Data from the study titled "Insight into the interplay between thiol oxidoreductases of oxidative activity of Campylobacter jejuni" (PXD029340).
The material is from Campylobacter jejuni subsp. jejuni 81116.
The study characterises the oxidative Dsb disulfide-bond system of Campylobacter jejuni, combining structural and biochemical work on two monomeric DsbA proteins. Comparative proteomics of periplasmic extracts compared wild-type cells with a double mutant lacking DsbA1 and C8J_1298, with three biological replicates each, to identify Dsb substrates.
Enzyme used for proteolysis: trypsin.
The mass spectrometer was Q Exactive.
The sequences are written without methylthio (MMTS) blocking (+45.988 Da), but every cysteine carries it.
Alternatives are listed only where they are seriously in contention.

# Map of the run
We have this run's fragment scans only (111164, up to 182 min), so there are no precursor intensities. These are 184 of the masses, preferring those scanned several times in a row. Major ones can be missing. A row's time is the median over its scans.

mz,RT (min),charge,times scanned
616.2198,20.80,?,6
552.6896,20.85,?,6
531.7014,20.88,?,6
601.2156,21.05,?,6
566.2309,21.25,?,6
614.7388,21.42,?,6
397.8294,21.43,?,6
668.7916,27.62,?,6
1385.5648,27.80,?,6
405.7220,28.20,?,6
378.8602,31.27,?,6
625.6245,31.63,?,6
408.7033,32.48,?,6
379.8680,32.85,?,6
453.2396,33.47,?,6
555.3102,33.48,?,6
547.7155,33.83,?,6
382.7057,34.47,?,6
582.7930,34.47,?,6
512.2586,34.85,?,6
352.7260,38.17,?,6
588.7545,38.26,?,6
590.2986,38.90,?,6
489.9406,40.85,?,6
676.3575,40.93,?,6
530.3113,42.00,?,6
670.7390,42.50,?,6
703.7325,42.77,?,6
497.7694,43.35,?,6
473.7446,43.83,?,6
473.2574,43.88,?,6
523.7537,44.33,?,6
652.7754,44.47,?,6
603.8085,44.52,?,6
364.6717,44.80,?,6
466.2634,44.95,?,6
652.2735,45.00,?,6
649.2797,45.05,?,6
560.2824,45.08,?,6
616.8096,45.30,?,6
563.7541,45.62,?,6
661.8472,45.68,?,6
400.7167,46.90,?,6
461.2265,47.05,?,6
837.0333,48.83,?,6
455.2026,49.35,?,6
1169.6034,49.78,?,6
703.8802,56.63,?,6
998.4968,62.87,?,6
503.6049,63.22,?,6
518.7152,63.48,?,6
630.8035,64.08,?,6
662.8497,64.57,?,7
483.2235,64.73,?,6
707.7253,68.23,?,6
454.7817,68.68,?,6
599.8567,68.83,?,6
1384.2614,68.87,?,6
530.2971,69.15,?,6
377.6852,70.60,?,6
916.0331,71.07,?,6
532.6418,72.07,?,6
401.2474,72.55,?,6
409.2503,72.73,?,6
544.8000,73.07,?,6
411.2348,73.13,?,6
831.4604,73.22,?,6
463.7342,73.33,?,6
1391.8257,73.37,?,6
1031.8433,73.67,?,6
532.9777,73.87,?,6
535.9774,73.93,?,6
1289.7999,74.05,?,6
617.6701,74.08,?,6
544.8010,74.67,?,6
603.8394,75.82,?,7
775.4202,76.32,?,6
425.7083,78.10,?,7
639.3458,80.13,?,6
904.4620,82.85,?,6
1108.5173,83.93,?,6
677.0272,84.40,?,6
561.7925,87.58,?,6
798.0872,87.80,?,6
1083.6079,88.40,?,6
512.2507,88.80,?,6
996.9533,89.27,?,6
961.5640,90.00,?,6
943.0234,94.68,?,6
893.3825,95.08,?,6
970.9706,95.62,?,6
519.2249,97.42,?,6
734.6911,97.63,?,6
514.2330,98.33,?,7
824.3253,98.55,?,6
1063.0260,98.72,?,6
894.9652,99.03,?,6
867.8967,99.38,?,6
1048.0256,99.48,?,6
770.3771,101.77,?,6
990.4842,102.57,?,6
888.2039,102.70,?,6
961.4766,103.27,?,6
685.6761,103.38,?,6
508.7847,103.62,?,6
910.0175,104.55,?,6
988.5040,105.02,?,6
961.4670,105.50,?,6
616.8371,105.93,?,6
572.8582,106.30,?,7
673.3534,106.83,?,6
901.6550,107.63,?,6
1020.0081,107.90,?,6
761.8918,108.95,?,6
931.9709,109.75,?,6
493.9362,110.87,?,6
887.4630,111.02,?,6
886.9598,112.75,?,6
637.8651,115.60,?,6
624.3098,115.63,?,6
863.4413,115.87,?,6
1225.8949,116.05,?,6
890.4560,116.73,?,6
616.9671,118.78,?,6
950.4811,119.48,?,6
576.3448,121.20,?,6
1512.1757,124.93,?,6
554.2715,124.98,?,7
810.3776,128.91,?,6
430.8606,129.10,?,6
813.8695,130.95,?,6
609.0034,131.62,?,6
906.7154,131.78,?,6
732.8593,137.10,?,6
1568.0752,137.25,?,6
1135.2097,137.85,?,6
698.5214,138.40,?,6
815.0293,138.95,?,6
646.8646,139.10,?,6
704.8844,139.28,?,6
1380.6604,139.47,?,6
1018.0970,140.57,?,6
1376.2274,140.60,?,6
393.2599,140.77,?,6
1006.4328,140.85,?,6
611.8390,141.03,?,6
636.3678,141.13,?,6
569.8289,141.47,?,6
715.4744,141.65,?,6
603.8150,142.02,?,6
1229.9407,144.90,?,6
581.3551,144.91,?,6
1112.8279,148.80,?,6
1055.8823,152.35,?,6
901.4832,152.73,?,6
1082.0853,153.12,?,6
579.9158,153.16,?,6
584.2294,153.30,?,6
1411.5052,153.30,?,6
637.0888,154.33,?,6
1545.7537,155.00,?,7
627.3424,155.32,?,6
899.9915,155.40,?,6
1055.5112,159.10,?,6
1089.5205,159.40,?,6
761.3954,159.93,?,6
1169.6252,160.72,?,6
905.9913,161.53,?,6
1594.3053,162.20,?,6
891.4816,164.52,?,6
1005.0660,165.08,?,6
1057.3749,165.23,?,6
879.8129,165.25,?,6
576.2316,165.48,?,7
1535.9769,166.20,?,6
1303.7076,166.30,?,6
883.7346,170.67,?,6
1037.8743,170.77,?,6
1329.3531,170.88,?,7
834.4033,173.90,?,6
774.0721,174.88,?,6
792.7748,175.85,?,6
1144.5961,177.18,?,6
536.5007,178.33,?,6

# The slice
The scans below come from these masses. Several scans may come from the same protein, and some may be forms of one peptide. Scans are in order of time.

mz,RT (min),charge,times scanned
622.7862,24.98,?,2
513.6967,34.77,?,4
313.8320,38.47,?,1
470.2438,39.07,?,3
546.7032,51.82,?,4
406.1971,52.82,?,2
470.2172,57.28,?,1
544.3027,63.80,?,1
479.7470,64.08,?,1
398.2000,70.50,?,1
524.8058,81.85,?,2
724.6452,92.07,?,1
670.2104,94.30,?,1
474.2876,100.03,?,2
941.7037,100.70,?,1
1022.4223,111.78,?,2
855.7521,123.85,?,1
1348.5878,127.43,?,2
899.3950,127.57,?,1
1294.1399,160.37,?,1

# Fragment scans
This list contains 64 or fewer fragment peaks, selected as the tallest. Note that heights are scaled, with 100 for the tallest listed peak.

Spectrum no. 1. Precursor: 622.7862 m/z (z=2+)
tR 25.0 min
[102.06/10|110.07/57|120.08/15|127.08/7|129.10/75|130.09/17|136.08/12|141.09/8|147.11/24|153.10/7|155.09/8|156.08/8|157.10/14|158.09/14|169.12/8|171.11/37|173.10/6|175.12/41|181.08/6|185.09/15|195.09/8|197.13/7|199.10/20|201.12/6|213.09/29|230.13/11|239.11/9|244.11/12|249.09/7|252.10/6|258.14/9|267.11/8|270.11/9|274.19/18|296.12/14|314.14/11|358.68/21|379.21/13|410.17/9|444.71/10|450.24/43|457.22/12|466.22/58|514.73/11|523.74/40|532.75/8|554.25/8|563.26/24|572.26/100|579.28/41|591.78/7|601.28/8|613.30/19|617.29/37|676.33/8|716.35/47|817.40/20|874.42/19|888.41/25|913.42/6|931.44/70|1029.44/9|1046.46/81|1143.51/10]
What each peak is:
175.12: y1 +R
379.21: y3 +GF
579.28: y5 +EA
716.35: y6 +H
358.68: y6²⁺
817.40: y7 +T
874.42: y8 +G
931.44: y9 +G
466.22: y9²⁺
1046.46: y10 +D
523.74: y10²⁺
1143.51: y11 +P
572.26: y11²⁺
457.22: y9-H2O²⁺
1029.44: y10-NH3
514.73: y10-H2O²⁺
563.26: y11-H2O²⁺
410.17: b5-H2O
171.11: a2
185.09: int PD-CO
213.09: int PD
239.11: int TH
267.11: int HE
270.11: int PDG
102.06: imm E
110.07: imm H
120.08: imm F
Proposed sequence: TPDGGTHEAGFR
Probability: 99%
Next best: none found
Protein: DNA gyrase subunit B (gyrB, O87667)

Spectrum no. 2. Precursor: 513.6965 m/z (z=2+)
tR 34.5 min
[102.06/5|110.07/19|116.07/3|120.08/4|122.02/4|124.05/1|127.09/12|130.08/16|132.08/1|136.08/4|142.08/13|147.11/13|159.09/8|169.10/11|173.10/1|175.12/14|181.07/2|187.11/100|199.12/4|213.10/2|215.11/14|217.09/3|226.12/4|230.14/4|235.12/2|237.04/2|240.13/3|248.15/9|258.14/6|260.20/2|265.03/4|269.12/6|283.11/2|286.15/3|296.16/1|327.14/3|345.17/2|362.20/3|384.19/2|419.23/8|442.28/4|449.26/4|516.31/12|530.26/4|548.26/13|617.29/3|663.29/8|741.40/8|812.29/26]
What each peak is:
147.11: y1 +K
362.20: y3 +NT
419.23: y4 +G
548.26: y5 +E
663.29: y6 +D
812.29: y7 +C
215.11: b2 +DV
345.17: y3-NH3
530.26: y5-H2O
187.11: a2
102.06: imm E
Proposed sequence: DVCDEGNTK
Probability: 99%
Next best: none found
Protein: Vitamin D-binding protein (GC, Q3MHN5, Bos taurus), a common contaminant

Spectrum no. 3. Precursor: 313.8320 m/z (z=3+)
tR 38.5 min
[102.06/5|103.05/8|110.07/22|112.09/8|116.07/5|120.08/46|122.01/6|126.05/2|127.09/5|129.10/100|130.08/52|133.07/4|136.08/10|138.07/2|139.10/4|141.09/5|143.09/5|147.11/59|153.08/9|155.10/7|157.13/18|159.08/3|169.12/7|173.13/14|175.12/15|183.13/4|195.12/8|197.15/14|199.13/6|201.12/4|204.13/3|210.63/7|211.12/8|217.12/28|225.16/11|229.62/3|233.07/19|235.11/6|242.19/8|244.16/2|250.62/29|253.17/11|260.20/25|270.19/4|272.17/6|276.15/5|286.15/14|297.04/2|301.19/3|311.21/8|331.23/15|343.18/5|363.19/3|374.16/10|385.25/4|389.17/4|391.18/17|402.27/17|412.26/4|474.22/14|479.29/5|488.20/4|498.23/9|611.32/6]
What each peak is:
147.11: y1 +K
260.20: y2 +L
331.23: y3 +A
402.27: y4 +A
242.19: b2 +KL
391.18: b3 +C
129.10: y1-H2O
130.08: y1-NH3
225.16: b2-NH3
374.16: b3-NH3
474.22: b4-CH4SO
363.19: a3
Proposed sequence: KLCM[+15.9949]AALK
Probability: 99%
Next best: none found
Protein: Vitamin D-binding protein (GC, Q3MHN5, Bos taurus), a common contaminant

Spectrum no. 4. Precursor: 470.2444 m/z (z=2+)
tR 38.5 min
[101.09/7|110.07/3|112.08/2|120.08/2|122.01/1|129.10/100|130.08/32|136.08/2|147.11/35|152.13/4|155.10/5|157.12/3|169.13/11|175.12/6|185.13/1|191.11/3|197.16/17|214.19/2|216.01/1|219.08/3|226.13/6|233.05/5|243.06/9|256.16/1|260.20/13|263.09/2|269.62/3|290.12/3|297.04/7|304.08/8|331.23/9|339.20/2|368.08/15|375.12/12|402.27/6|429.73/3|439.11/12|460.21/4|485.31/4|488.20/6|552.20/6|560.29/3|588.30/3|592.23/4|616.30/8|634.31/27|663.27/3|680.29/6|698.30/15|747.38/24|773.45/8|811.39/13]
Same neutral mass as scan 3, in a different charge state and at about the same time. Shared peaks include scan 3's y1, y2, y3 and y4.
What each peak is:
147.11: y1 +K
260.20: y2 +L
331.23: y3 +A
402.27: y4 +A
698.30: y6 +CM[+15.9949]
811.39: y7 +L
680.29: b6
129.10: y1-H2O
130.08: y1-NH3
485.31: y5-CH4SO
634.31: y6-CH4SO
747.38: y7-CH4SO
592.23: b5-NH3
663.27: b6-NH3
214.19: a2
256.16: int AAL
290.12: int M[+15.9949]AA
368.08: int CM[+15.9949]A
439.11: int CM[+15.9949]AA
Proposed sequence: KLCM[+15.9949]AALK
Probability: 99%
Next best: none found
Protein: Vitamin D-binding protein (GC, Q3MHN5, Bos taurus), a common contaminant

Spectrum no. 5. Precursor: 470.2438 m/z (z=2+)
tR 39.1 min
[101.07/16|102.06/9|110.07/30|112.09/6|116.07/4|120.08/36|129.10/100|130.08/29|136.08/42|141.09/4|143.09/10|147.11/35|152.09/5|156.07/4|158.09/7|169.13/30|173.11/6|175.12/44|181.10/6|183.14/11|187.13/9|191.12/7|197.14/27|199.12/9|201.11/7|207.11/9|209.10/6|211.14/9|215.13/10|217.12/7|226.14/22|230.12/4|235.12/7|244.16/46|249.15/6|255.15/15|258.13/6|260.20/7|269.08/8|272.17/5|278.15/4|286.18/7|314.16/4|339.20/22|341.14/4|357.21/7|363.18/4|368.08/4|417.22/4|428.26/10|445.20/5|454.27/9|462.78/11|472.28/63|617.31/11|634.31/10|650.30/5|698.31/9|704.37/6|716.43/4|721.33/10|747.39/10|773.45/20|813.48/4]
Same precursor as scan 4. The peaks in common include that scan's y1, y2 and y6.
What each peak is:
147.11: y1 +K
260.20: y2 +L
698.31: y6
129.10: y1-H2O
634.31: y6-CH4SO
341.14: y6-NH3²⁺
747.39: y7-CH4SO
Proposed sequence: KLCM[+15.9949]AALK
Probability: 90%
Next best: none found
Protein: Vitamin D-binding protein (GC, Q3MHN5, Bos taurus), a common contaminant

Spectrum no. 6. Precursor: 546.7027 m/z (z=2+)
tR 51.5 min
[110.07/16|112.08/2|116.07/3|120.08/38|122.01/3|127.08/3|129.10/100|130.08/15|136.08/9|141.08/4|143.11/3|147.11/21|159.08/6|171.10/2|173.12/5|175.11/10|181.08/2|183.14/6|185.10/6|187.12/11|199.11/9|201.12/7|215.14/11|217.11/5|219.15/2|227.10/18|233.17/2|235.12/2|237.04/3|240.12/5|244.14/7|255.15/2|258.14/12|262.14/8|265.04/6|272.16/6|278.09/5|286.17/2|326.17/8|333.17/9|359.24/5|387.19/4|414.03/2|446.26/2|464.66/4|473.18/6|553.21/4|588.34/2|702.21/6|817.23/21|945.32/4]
What each peak is:
147.11: y1 +K
553.21: y4 +CQE
702.21: y5 +C
945.32: y7 +KD
473.18: y7²⁺
817.23: b6
129.10: y1-H2O
258.14: y2-H2O
387.19: y3-NH3
464.66: y7-NH3²⁺
120.08: imm F
Proposed sequence: FKDCCQEK
Probability: 99%
Next best: none found
Protein: Vitamin D-binding protein (GC, Q3MHN5, Bos taurus), a common contaminant

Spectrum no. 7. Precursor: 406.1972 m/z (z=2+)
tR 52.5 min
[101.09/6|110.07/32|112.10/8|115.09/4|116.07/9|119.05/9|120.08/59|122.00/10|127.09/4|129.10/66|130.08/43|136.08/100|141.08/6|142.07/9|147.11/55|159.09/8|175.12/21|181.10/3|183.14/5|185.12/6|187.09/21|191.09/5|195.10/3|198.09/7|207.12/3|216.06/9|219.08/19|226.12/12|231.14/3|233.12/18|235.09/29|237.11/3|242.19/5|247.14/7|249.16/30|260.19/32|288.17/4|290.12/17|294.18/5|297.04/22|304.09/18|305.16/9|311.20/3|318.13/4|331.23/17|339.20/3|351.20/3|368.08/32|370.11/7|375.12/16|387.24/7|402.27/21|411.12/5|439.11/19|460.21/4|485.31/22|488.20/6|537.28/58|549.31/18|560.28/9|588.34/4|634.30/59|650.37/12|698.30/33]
Relative to scan 3, this peptide measures about 128.09 Da lighter. The peaks in common include that scan's y2, y3 and y4.
What each peak is:
260.19: y2 +LK
331.23: y3 +A
402.27: y4 +A
549.31: y5 +M[+15.9949]
698.30: y6 +C
129.10: y1-H2O
242.19: y2-H2O
485.31: y5-CH4SO
634.30: y6-CH4SO
488.20: b5-CH4SO
235.09: a2
Proposed sequence: LCM[+15.9949]AALK
Probability: 90%
Next best: none found
Protein: Vitamin D-binding protein (GC, Q3MHN5, Bos taurus), a common contaminant

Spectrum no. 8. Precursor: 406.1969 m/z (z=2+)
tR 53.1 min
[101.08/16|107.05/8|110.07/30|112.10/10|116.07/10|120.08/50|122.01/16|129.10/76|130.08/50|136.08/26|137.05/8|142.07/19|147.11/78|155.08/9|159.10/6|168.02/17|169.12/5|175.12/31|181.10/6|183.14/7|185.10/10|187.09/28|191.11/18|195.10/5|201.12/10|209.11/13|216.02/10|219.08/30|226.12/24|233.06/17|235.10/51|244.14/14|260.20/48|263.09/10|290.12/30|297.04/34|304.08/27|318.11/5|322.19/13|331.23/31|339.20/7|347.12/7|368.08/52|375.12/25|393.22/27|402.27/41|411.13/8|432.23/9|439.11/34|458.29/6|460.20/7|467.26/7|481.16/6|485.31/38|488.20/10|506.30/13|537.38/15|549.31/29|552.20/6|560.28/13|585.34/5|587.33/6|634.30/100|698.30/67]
Same precursor as scan 7. Recurring here: scan 7's y2, y3, y4, y5 and y6.
What each peak is:
260.20: y2 +LK
331.23: y3 +A
402.27: y4 +A
549.31: y5 +M[+15.9949]
698.30: y6 +C
263.09: b2 +LC
481.16: b4 +M[+15.9949]A
552.20: b5 +A
485.31: y5-CH4SO
634.30: y6-CH4SO
488.20: b5-CH4SO
235.10: a2
Proposed sequence: LCM[+15.9949]AALK
Probability: 99%
Next best: none found
Protein: Vitamin D-binding protein (GC, Q3MHN5, Bos taurus), a common contaminant

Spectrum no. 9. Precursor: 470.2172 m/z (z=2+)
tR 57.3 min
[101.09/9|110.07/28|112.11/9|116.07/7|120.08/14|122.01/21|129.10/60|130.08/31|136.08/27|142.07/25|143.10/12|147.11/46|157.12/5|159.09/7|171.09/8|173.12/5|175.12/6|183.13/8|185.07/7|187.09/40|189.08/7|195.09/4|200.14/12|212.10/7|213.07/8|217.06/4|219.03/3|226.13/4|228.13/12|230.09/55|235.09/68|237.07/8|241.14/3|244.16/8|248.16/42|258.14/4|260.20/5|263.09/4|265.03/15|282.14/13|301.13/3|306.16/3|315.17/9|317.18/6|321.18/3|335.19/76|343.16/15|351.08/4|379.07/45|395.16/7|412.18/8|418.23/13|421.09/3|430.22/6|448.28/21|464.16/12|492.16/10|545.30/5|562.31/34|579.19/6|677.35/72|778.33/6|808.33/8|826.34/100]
What each peak is:
147.11: y1 +K
335.19: y3 +ST
448.28: y4 +L
677.35: y6 +DN
826.34: y7 +C
263.09: b2 +LC
492.16: b4 +DN
317.18: y3-H2O
545.30: y5-NH3
808.33: y7-H2O
235.09: a2
464.16: a4
200.14: int NL-CO
228.13: int NL
315.17: int NLS
343.16: int DNL
379.07: int CDN
Proposed sequence: LCDNLSTK
Probability: 99%
Next best: none found
Protein: Vitamin D-binding protein (GC, Q3MHN5, Bos taurus), a common contaminant

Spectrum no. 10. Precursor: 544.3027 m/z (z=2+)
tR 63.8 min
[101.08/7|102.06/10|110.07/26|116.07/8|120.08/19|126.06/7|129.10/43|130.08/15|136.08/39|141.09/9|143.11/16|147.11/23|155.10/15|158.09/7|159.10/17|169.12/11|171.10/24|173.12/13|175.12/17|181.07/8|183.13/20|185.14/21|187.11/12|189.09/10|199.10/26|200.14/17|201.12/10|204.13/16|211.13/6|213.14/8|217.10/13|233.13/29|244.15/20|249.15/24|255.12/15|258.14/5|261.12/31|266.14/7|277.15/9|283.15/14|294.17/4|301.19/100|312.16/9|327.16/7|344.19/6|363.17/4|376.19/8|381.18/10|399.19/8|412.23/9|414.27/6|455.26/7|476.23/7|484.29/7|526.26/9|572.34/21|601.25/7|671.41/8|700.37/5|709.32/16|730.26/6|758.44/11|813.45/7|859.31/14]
What each peak is:
204.13: y2 +GK
301.19: y3 +P
414.27: y4 +L
572.34: y6 +GT
671.41: y7 +V
758.44: y8 +S
187.11: y2-NH3
249.15: y5-H2O²⁺
399.19: b4-H2O
102.06: a1
189.09: a2
258.14: int VGT
Proposed sequence: ESLSVGTLPGK
Probability: 98%
Next best: none found
Protein: DNA gyrase subunit B (gyrB, O87667)

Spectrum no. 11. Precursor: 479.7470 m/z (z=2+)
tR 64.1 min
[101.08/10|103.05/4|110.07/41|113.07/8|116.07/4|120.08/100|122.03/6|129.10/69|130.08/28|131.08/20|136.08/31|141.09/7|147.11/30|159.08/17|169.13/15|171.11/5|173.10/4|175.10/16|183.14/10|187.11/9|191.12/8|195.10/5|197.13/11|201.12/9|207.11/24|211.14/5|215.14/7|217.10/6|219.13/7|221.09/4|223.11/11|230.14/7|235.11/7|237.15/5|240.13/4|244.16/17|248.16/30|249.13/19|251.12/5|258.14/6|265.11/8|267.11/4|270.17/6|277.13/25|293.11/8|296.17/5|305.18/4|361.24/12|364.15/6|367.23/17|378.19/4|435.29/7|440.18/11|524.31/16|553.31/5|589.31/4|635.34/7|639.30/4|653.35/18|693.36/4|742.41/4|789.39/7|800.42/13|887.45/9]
What each peak is:
147.11: y1 +K
248.16: y2 +T
361.24: y3 +L
524.31: y4 +Y
653.35: y5 +E
800.42: y6 +F
887.45: y7 +S
129.10: y1-H2O
130.08: y1-NH3
635.34: y5-H2O
131.08: a2
364.15: int SFE
440.18: int FEY
120.08: imm F
136.08: imm Y
Proposed sequence: ASFEYLTK
Probability: 99%
Next best: none found
Protein: DNA gyrase subunit B (gyrB, O87667)

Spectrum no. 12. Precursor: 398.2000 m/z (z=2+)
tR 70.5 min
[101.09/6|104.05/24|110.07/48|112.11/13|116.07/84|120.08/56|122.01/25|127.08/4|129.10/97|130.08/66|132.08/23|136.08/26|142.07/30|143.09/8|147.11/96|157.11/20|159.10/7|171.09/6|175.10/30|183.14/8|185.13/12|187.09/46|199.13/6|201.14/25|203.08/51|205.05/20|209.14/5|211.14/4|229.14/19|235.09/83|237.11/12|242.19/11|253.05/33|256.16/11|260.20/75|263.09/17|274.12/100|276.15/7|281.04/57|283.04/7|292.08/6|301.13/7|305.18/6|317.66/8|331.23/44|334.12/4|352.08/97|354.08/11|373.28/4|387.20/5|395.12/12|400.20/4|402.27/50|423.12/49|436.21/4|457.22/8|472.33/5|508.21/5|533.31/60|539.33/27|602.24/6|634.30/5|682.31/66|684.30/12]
Against scan 8, this peptide measures about 15.99 Da lighter. The peaks in common include scan 8's b2, y2, y3 and y4. Moved by the same mass: that scan's y5 to 533.31, y6 to 682.31.
What each peak is:
147.11: y1 +K
260.20: y2 +L
331.23: y3 +A
402.27: y4 +A
533.31: y5 +M
682.31: y6 +C
263.09: b2 +LC
130.08: y1-NH3
242.19: y2-H2O
235.09: a2
274.12: int MAA
352.08: int CMA
387.20: int MAAL
423.12: int CMAA
104.05: imm M
Proposed sequence: LCMAALK
Probability: 99%
Next best: none found
Protein: Vitamin D-binding protein (GC, Q3MHN5, Bos taurus), a common contaminant

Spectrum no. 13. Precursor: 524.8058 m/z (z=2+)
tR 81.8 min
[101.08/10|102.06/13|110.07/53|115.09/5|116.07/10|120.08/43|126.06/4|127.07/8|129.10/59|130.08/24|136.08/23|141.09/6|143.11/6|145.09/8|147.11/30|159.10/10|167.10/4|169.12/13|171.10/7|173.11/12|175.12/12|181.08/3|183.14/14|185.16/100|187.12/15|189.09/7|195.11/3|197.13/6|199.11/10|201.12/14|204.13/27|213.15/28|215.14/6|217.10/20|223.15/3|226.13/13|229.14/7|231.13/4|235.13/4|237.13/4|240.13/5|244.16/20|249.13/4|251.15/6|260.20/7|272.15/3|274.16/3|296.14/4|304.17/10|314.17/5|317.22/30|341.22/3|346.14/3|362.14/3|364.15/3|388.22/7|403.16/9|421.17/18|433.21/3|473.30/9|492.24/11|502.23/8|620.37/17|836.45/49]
What each peak is:
147.11: y1 +K
204.13: y2 +G
317.22: y3 +I
473.30: y5 +GV
620.37: y6 +F
836.45: y8 +SE
129.10: y1-H2O
185.16: a2
102.06: imm E
120.08: imm F
Proposed sequence: VISEFGVIGK
Probability: 80%
Next best: none found
Protein: DNA gyrase subunit B (gyrB, O87667), if the peptide is right

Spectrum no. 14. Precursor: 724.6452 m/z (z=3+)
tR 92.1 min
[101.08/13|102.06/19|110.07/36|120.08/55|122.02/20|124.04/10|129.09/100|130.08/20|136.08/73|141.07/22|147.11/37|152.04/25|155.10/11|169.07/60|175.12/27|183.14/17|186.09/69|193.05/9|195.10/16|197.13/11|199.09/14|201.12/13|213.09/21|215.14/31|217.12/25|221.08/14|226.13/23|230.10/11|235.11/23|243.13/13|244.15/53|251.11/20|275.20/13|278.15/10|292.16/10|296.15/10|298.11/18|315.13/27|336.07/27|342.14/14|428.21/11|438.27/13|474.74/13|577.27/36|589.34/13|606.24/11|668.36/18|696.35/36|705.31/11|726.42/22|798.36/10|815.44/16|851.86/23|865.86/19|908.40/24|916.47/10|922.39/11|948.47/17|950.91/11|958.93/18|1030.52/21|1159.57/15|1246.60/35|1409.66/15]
What each peak is:
438.27: y3 +YKK
668.36: y5 +TE
815.44: y6 +F
916.47: y7 +T
1030.52: y8 +N
1159.57: y9 +E
1246.60: y10 +S
1409.66: y11 +Y
798.36: y13²⁺ +AD
186.09: b2 +GQ
315.13: b3 +E
428.21: b4 +L
298.11: b3-NH3
336.07: int CAD
102.06: imm E
120.08: imm F
136.08: imm Y
Proposed sequence: GQELCADYSENTFTEYKK
Probability: 99%
Next best: none found
Protein: Vitamin D-binding protein (GC, Q3MHN5, Bos taurus), a common contaminant

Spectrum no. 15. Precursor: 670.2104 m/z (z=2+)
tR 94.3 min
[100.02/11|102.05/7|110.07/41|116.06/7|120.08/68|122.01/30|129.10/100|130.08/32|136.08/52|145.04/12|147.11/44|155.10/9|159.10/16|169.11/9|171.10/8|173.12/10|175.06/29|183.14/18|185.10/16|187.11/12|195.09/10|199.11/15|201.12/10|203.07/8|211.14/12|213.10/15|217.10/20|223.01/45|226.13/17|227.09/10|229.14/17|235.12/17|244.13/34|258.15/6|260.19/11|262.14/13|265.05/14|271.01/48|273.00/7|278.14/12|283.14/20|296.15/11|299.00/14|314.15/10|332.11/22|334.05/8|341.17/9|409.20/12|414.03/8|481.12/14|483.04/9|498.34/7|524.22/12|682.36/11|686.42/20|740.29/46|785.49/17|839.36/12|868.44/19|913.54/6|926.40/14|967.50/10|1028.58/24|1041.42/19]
What each peak is:
409.20: y3 +CIK
524.22: y4 +D
740.29: y6 +SE
839.36: y7 +V
926.40: y8 +S
1041.42: y9 +D
299.00: b2 +CC
414.03: b3 +D
483.04: b4-H2O
122.01: a1
Proposed sequence: CCDSVSEDCIK
Probability: 99%
Next best: none found
Protein: Vitamin D-binding protein (GC, Q3MHN5, Bos taurus), a common contaminant

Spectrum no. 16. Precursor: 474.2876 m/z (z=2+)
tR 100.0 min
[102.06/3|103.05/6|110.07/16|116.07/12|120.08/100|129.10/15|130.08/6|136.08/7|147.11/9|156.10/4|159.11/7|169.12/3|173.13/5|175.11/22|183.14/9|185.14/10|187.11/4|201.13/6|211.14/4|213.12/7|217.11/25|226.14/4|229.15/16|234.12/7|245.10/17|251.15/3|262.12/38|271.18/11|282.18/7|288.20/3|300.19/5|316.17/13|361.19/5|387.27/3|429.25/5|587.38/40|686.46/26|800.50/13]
What each peak is:
288.20: y2 +IR
387.27: y3 +V
587.38: y5 +IS
686.46: y6 +V
800.50: y7 +N
262.12: b2 +FN
361.19: b3 +V
271.18: y2-NH3
234.12: a2
173.13: int IS-CO
187.11: int SV
201.13: int IS
282.18: int VIS-H2O
300.19: int VIS
120.08: imm F
Proposed sequence: FNVISVIR
Probability: 50%
Next best: FNVISVLR [50%]
Protein: DNA gyrase subunit B (gyrB, O87667)

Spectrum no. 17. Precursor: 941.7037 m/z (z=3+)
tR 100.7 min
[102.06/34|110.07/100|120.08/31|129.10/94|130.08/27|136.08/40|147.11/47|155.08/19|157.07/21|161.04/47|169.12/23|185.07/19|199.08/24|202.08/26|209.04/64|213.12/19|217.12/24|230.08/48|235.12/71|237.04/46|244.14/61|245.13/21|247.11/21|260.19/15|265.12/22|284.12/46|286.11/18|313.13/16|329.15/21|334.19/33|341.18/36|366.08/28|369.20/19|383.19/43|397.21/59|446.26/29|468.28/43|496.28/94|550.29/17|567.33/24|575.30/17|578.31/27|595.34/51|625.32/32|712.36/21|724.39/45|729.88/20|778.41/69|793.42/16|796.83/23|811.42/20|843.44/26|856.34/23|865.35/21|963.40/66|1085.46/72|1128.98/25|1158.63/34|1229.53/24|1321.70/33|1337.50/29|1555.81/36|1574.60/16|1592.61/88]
What each peak is:
446.26: y4
575.30: y5 +E
712.36: y6 +H
1337.50: y11
1592.61: y14 +PGT
796.83: y14²⁺
865.35: y15²⁺ +H
963.40: y17²⁺ +PV
1085.46: y19²⁺ +PF
1128.98: y20²⁺ +S
1229.53: y22²⁺ +SN
366.08: b3 +SCE
1574.60: y14-H2O
856.34: y15-H2O²⁺
209.04: a2
334.19: int PVH
578.31: int PFPVH
102.06: imm E
110.07: imm H
120.08: imm F
Proposed sequence: SCESNSPFPVHPGTPECCTHEGLEK
Probability: 90%
Next best: none found
Protein: Vitamin D-binding protein (GC, Q3MHN5, Bos taurus), a common contaminant

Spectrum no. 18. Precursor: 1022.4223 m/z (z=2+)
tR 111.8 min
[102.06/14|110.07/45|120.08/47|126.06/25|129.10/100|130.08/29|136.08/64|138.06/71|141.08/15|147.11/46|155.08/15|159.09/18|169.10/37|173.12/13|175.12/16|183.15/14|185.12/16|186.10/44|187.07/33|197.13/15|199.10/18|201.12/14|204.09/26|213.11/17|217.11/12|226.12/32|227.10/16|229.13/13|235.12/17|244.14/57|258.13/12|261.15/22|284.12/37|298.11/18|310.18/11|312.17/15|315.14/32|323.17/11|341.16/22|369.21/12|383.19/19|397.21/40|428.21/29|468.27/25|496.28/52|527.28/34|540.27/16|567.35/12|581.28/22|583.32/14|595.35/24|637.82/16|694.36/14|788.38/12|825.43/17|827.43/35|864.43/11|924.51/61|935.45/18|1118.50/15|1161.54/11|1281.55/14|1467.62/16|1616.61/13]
Compared with scan 14, this peptide measures about 128.08 Da lighter. Recurring here: that scan's b3 and b4. Shifted by that mass: that scan's y5 to 540.27 (y4 here), y7 to 788.38 (y6 here), y10 to 1118.50 (y9 here), y11 to 1281.55 (y10 here).
What each peak is:
310.18: y2 +YK
540.27: y4 +TE
788.38: y6 +TF
1118.50: y9 +SEN
1281.55: y10 +Y
1467.62: y12 +AD
1616.61: y13 +C
315.14: b3 +GQE
428.21: b4 +L
102.06: imm E
120.08: imm F
136.08: imm Y
Proposed sequence: GQELCADYSENTFTEYK
Probability: 98%
Next best: none found
Protein: Vitamin D-binding protein (GC, Q3MHN5, Bos taurus), a common contaminant

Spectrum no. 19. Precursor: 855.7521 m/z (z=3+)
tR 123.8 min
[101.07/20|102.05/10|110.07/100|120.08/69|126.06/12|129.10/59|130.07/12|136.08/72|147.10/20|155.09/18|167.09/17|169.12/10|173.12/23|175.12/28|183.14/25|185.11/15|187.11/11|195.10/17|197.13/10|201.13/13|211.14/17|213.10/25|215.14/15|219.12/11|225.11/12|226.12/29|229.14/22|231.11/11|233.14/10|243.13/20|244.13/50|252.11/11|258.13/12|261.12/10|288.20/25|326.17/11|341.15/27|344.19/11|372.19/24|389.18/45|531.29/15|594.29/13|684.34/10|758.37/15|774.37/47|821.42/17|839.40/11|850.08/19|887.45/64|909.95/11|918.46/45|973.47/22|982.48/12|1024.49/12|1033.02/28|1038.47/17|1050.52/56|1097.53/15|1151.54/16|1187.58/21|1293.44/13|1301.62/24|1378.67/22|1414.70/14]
What each peak is:
175.12: y1 +R
288.20: y2 +I
531.29: y4 +NE
774.37: y6 +NE
887.45: y7 +I
1050.52: y8 +Y
1187.58: y9 +H
594.29: y9²⁺
1301.62: y10 +N
1414.70: y11 +L
821.42: y13²⁺ +NI
918.46: y15²⁺ +GH
982.48: y16²⁺ +Q
1033.02: y17²⁺ +T
1097.53: y18²⁺ +E
372.19: b3 +[-17.0265]-QFL
1038.47: b9
1151.54: b10 +I
1378.67: b12 +LN
758.37: b13²⁺ +H
909.95: y15-NH3²⁺
973.47: y16-H2O²⁺
1024.49: y17-NH3²⁺
231.11: a2
344.19: a3
850.08: prec-NH3³⁺
252.11: int HN
110.07: imm H
120.08: imm F
136.08: imm Y
Proposed sequence: [-17.0265]-QFLETQGHNILNHYINENEIR
Probability: 99%
Next best: none found
Protein: DNA gyrase subunit B (gyrB, O87667)

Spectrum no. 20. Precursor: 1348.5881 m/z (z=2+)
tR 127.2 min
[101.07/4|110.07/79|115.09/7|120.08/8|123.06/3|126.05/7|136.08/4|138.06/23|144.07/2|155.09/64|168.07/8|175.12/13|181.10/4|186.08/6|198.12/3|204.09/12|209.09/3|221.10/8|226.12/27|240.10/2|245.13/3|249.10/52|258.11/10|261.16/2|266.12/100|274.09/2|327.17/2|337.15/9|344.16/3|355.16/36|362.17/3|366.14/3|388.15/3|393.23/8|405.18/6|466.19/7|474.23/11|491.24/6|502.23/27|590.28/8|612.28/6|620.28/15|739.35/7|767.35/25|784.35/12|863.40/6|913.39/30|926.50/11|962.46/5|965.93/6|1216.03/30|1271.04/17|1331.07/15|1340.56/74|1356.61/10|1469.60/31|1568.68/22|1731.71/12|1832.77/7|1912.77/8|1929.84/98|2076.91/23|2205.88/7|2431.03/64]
What each peak is:
175.12: y1 +R
393.23: y3 +AF
784.35: y6 +ICE
913.39: y7 +E
1340.56: y11
1469.60: y12 +E
1568.68: y13 +V
1731.71: y14 +Y
1832.77: y15 +T
1929.84: y16 +P
2076.91: y17 +F
2431.03: y20 +PQE
1216.03: y20²⁺
266.12: b2 +HQ
491.24: b4 +PQ
620.28: b5 +E
767.35: b6 +F
1356.61: b11
1271.04: y21-H2O²⁺
249.10: b2-NH3
739.35: a6
198.12: int QP-CO
226.12: int QP
240.10: int QE-H2O
245.13: int FP
258.11: int QE
337.15: int PQE-H2O
344.16: int PTY-H2O
355.16: int PQE
362.17: int PTY
405.18: int QEF
502.23: int PQEF
590.28: int PTYVE
101.07: imm Q
110.07: imm H
120.08: imm F
136.08: imm Y
Proposed sequence: HQPQEFPTYVEPTNDEICEAFR
Probability: 99%
Next best: none found
Protein: Vitamin D-binding protein (GC, Q3MHN5, Bos taurus), a common contaminant

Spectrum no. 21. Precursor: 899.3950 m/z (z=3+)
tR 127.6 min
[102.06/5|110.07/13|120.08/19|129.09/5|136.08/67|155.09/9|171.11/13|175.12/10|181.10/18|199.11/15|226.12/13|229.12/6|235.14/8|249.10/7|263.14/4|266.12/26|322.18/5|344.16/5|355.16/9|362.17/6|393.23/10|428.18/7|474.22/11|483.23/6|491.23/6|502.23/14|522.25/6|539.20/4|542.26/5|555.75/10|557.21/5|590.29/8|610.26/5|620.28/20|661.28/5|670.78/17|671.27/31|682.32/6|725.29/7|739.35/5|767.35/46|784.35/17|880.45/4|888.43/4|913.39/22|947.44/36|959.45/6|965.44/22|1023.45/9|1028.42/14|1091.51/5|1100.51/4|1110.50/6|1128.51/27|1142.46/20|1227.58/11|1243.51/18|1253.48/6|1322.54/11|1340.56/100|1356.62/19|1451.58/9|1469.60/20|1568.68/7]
Same neutral mass as scan 20, in a different charge state and at about the same time. The peaks in common include scan 20's b11, y1, y3, y6, y7, y11, y12 and y13.
What each peak is:
175.12: y1 +R
393.23: y3 +AF
671.27: y5 +CE
784.35: y6 +I
913.39: y7 +E
1028.42: y8 +D
1142.46: y9 +N
1243.51: y10 +T
1340.56: y11 +P
670.78: y11²⁺
1469.60: y12 +E
1568.68: y13 +V
266.12: b2 +HQ
491.23: b4 +PQ
620.28: b5 +E
767.35: b6 +F
965.44: b8 +PT
483.23: b8²⁺
1128.51: b9 +Y
1227.58: b10 +V
1356.62: b11 +E
1322.54: y11-H2O
1451.58: y12-H2O
249.10: b2-NH3
947.44: b8-H2O
474.22: b8-H2O²⁺
1110.50: b9-H2O
555.75: b9-H2O²⁺
739.35: a6
1100.51: a9
181.10: int PT-H2O
199.11: int PT
226.12: int QP
235.14: int YV-CO
263.14: int YV
344.16: int PTY-H2O
355.16: int PQE
362.17: int PTY
428.18: int PTND
502.23: int PQEF
102.06: imm E
110.07: imm H
120.08: imm F
136.08: imm Y
Proposed sequence: HQPQEFPTYVEPTNDEICEAFR
Probability: 99%
Next best: none found
Protein: Vitamin D-binding protein (GC, Q3MHN5, Bos taurus), a common contaminant

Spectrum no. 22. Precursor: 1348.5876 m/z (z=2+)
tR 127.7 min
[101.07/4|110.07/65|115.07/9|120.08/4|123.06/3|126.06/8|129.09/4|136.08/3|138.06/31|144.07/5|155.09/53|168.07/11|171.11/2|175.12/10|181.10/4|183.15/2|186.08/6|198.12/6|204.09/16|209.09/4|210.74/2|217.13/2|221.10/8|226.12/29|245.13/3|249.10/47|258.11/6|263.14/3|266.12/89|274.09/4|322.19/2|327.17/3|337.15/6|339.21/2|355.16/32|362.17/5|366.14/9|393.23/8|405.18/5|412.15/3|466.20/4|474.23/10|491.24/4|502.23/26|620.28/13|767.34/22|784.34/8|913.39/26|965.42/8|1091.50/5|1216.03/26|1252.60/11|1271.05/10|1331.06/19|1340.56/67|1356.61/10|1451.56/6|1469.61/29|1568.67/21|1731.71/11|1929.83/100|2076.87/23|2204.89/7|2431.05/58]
The same precursor as scan 20. Recurring here: scan 20's y11, y12, y13, y14, y16, y17, y20 and y20²⁺.
What each peak is:
175.12: y1 +R
322.19: y2 +F
393.23: y3 +A
784.34: y6 +ICE
913.39: y7 +E
1340.56: y11
1469.61: y12 +E
1568.67: y13 +V
1731.71: y14 +Y
1929.83: y16 +PT
965.42: y16²⁺
2076.87: y17 +F
2431.05: y20 +PQE
1216.03: y20²⁺
266.12: b2 +HQ
491.24: b4 +PQ
620.28: b5 +E
767.34: b6 +F
1356.61: b11
1271.05: y21-H2O²⁺
249.10: b2-NH3
198.12: int QP-CO
217.13: int FP-CO
226.12: int QP
245.13: int FP
258.11: int QE
263.14: int YV
337.15: int PQE-H2O
355.16: int PQE
362.17: int PTY
405.18: int QEF
502.23: int PQEF
101.07: imm Q
110.07: imm H
120.08: imm F
136.08: imm Y
Proposed sequence: HQPQEFPTYVEPTNDEICEAFR
Probability: 99%
Next best: none found
Protein: Vitamin D-binding protein (GC, Q3MHN5, Bos taurus), a common contaminant

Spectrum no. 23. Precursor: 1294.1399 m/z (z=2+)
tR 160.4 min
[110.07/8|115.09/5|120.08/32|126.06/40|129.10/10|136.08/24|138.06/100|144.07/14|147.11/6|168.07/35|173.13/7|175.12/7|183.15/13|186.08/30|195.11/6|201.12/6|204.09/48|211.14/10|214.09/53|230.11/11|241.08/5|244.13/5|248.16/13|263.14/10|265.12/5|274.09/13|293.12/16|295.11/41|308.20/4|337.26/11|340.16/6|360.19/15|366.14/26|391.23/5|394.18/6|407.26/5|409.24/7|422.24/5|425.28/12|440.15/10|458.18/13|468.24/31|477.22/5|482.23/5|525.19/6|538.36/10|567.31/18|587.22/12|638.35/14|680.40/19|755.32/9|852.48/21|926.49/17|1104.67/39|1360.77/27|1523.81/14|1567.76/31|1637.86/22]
What each peak is:
147.11: y1 +K
248.16: y2 +T
468.24: y4 +GY
567.31: y5 +V
680.40: y6 +L
1104.67: y10
1360.77: y13 +GQA
295.11: b2 +FM[+15.9949]
458.18: b3 +Y
587.22: b4 +E
129.10: y1-H2O
394.18: b3-CH4SO
425.28: int PLTL
440.15: int M[+15.9949]YE
538.36: int PLTLL
120.08: imm F
136.08: imm Y
Proposed sequence: FM[+15.9949]YEYSINYGQAPLTLLVGYTK
Probability: 90%
Next best: none found
Protein: Vitamin D-binding protein (GC, Q3MHN5, Bos taurus), a common contaminant

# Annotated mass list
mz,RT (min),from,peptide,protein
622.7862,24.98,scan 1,TPDGGTHEAGFR,gyrB
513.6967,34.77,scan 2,DVCDEGNTK,"GC of Bos taurus, a contaminant"
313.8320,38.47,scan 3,KLCM[+15.9949]AALK,"GC of Bos taurus, a contaminant"
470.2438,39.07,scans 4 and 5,KLCM[+15.9949]AALK,"GC of Bos taurus, a contaminant"
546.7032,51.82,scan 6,FKDCCQEK,"GC of Bos taurus, a contaminant"
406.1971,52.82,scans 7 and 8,LCM[+15.9949]AALK,"GC of Bos taurus, a contaminant"
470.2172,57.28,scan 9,LCDNLSTK,"GC of Bos taurus, a contaminant"
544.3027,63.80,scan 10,ESLSVGTLPGK,gyrB
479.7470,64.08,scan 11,ASFEYLTK,gyrB
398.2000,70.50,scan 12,LCMAALK,"GC of Bos taurus, a contaminant"
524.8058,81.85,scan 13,VISEFGVIGK (uncertain),"gyrB, if the peptide is right"
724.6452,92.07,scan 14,GQELCADYSENTFTEYKK,"GC of Bos taurus, a contaminant"
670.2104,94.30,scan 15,CCDSVSEDCIK,"GC of Bos taurus, a contaminant"
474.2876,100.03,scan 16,FNVISVIR (I or L uncertain),gyrB
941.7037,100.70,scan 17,SCESNSPFPVHPGTPECCTHEGLEK,"GC of Bos taurus, a contaminant"
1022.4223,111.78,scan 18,GQELCADYSENTFTEYK,"GC of Bos taurus, a contaminant"
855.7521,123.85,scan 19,[-17.0265]-QFLETQGHNILNHYINENEIR,gyrB
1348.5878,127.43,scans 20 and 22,HQPQEFPTYVEPTNDEICEAFR,"GC of Bos taurus, a contaminant"
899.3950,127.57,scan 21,HQPQEFPTYVEPTNDEICEAFR,"GC of Bos taurus, a contaminant"
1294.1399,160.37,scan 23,FM[+15.9949]YEYSINYGQAPLTLLVGYTK,"GC of Bos taurus, a contaminant"

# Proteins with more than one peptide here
- Scans 1, 10, 11, 16 and 19: 5 peptides of DNA gyrase subunit B (gyrB, O87667). These scans cover residues 271-282, 348-355, 392-402, 590-597 and 619-639 of its 769 residues. Scan 13 may belong here too.
- Scans 2, 3, 4, 5, 6, 7, 8, 9, 12, 14, 15, 17, 18, 20, 21, 22 and 23: 11 peptides of Vitamin D-binding protein (GC, Q3MHN5, Bos taurus), a common contaminant. These scans cover residues 95-149, 159-180, 265-275, 284-291, 295-302, 332-340 and 402-419 of its 474 residues.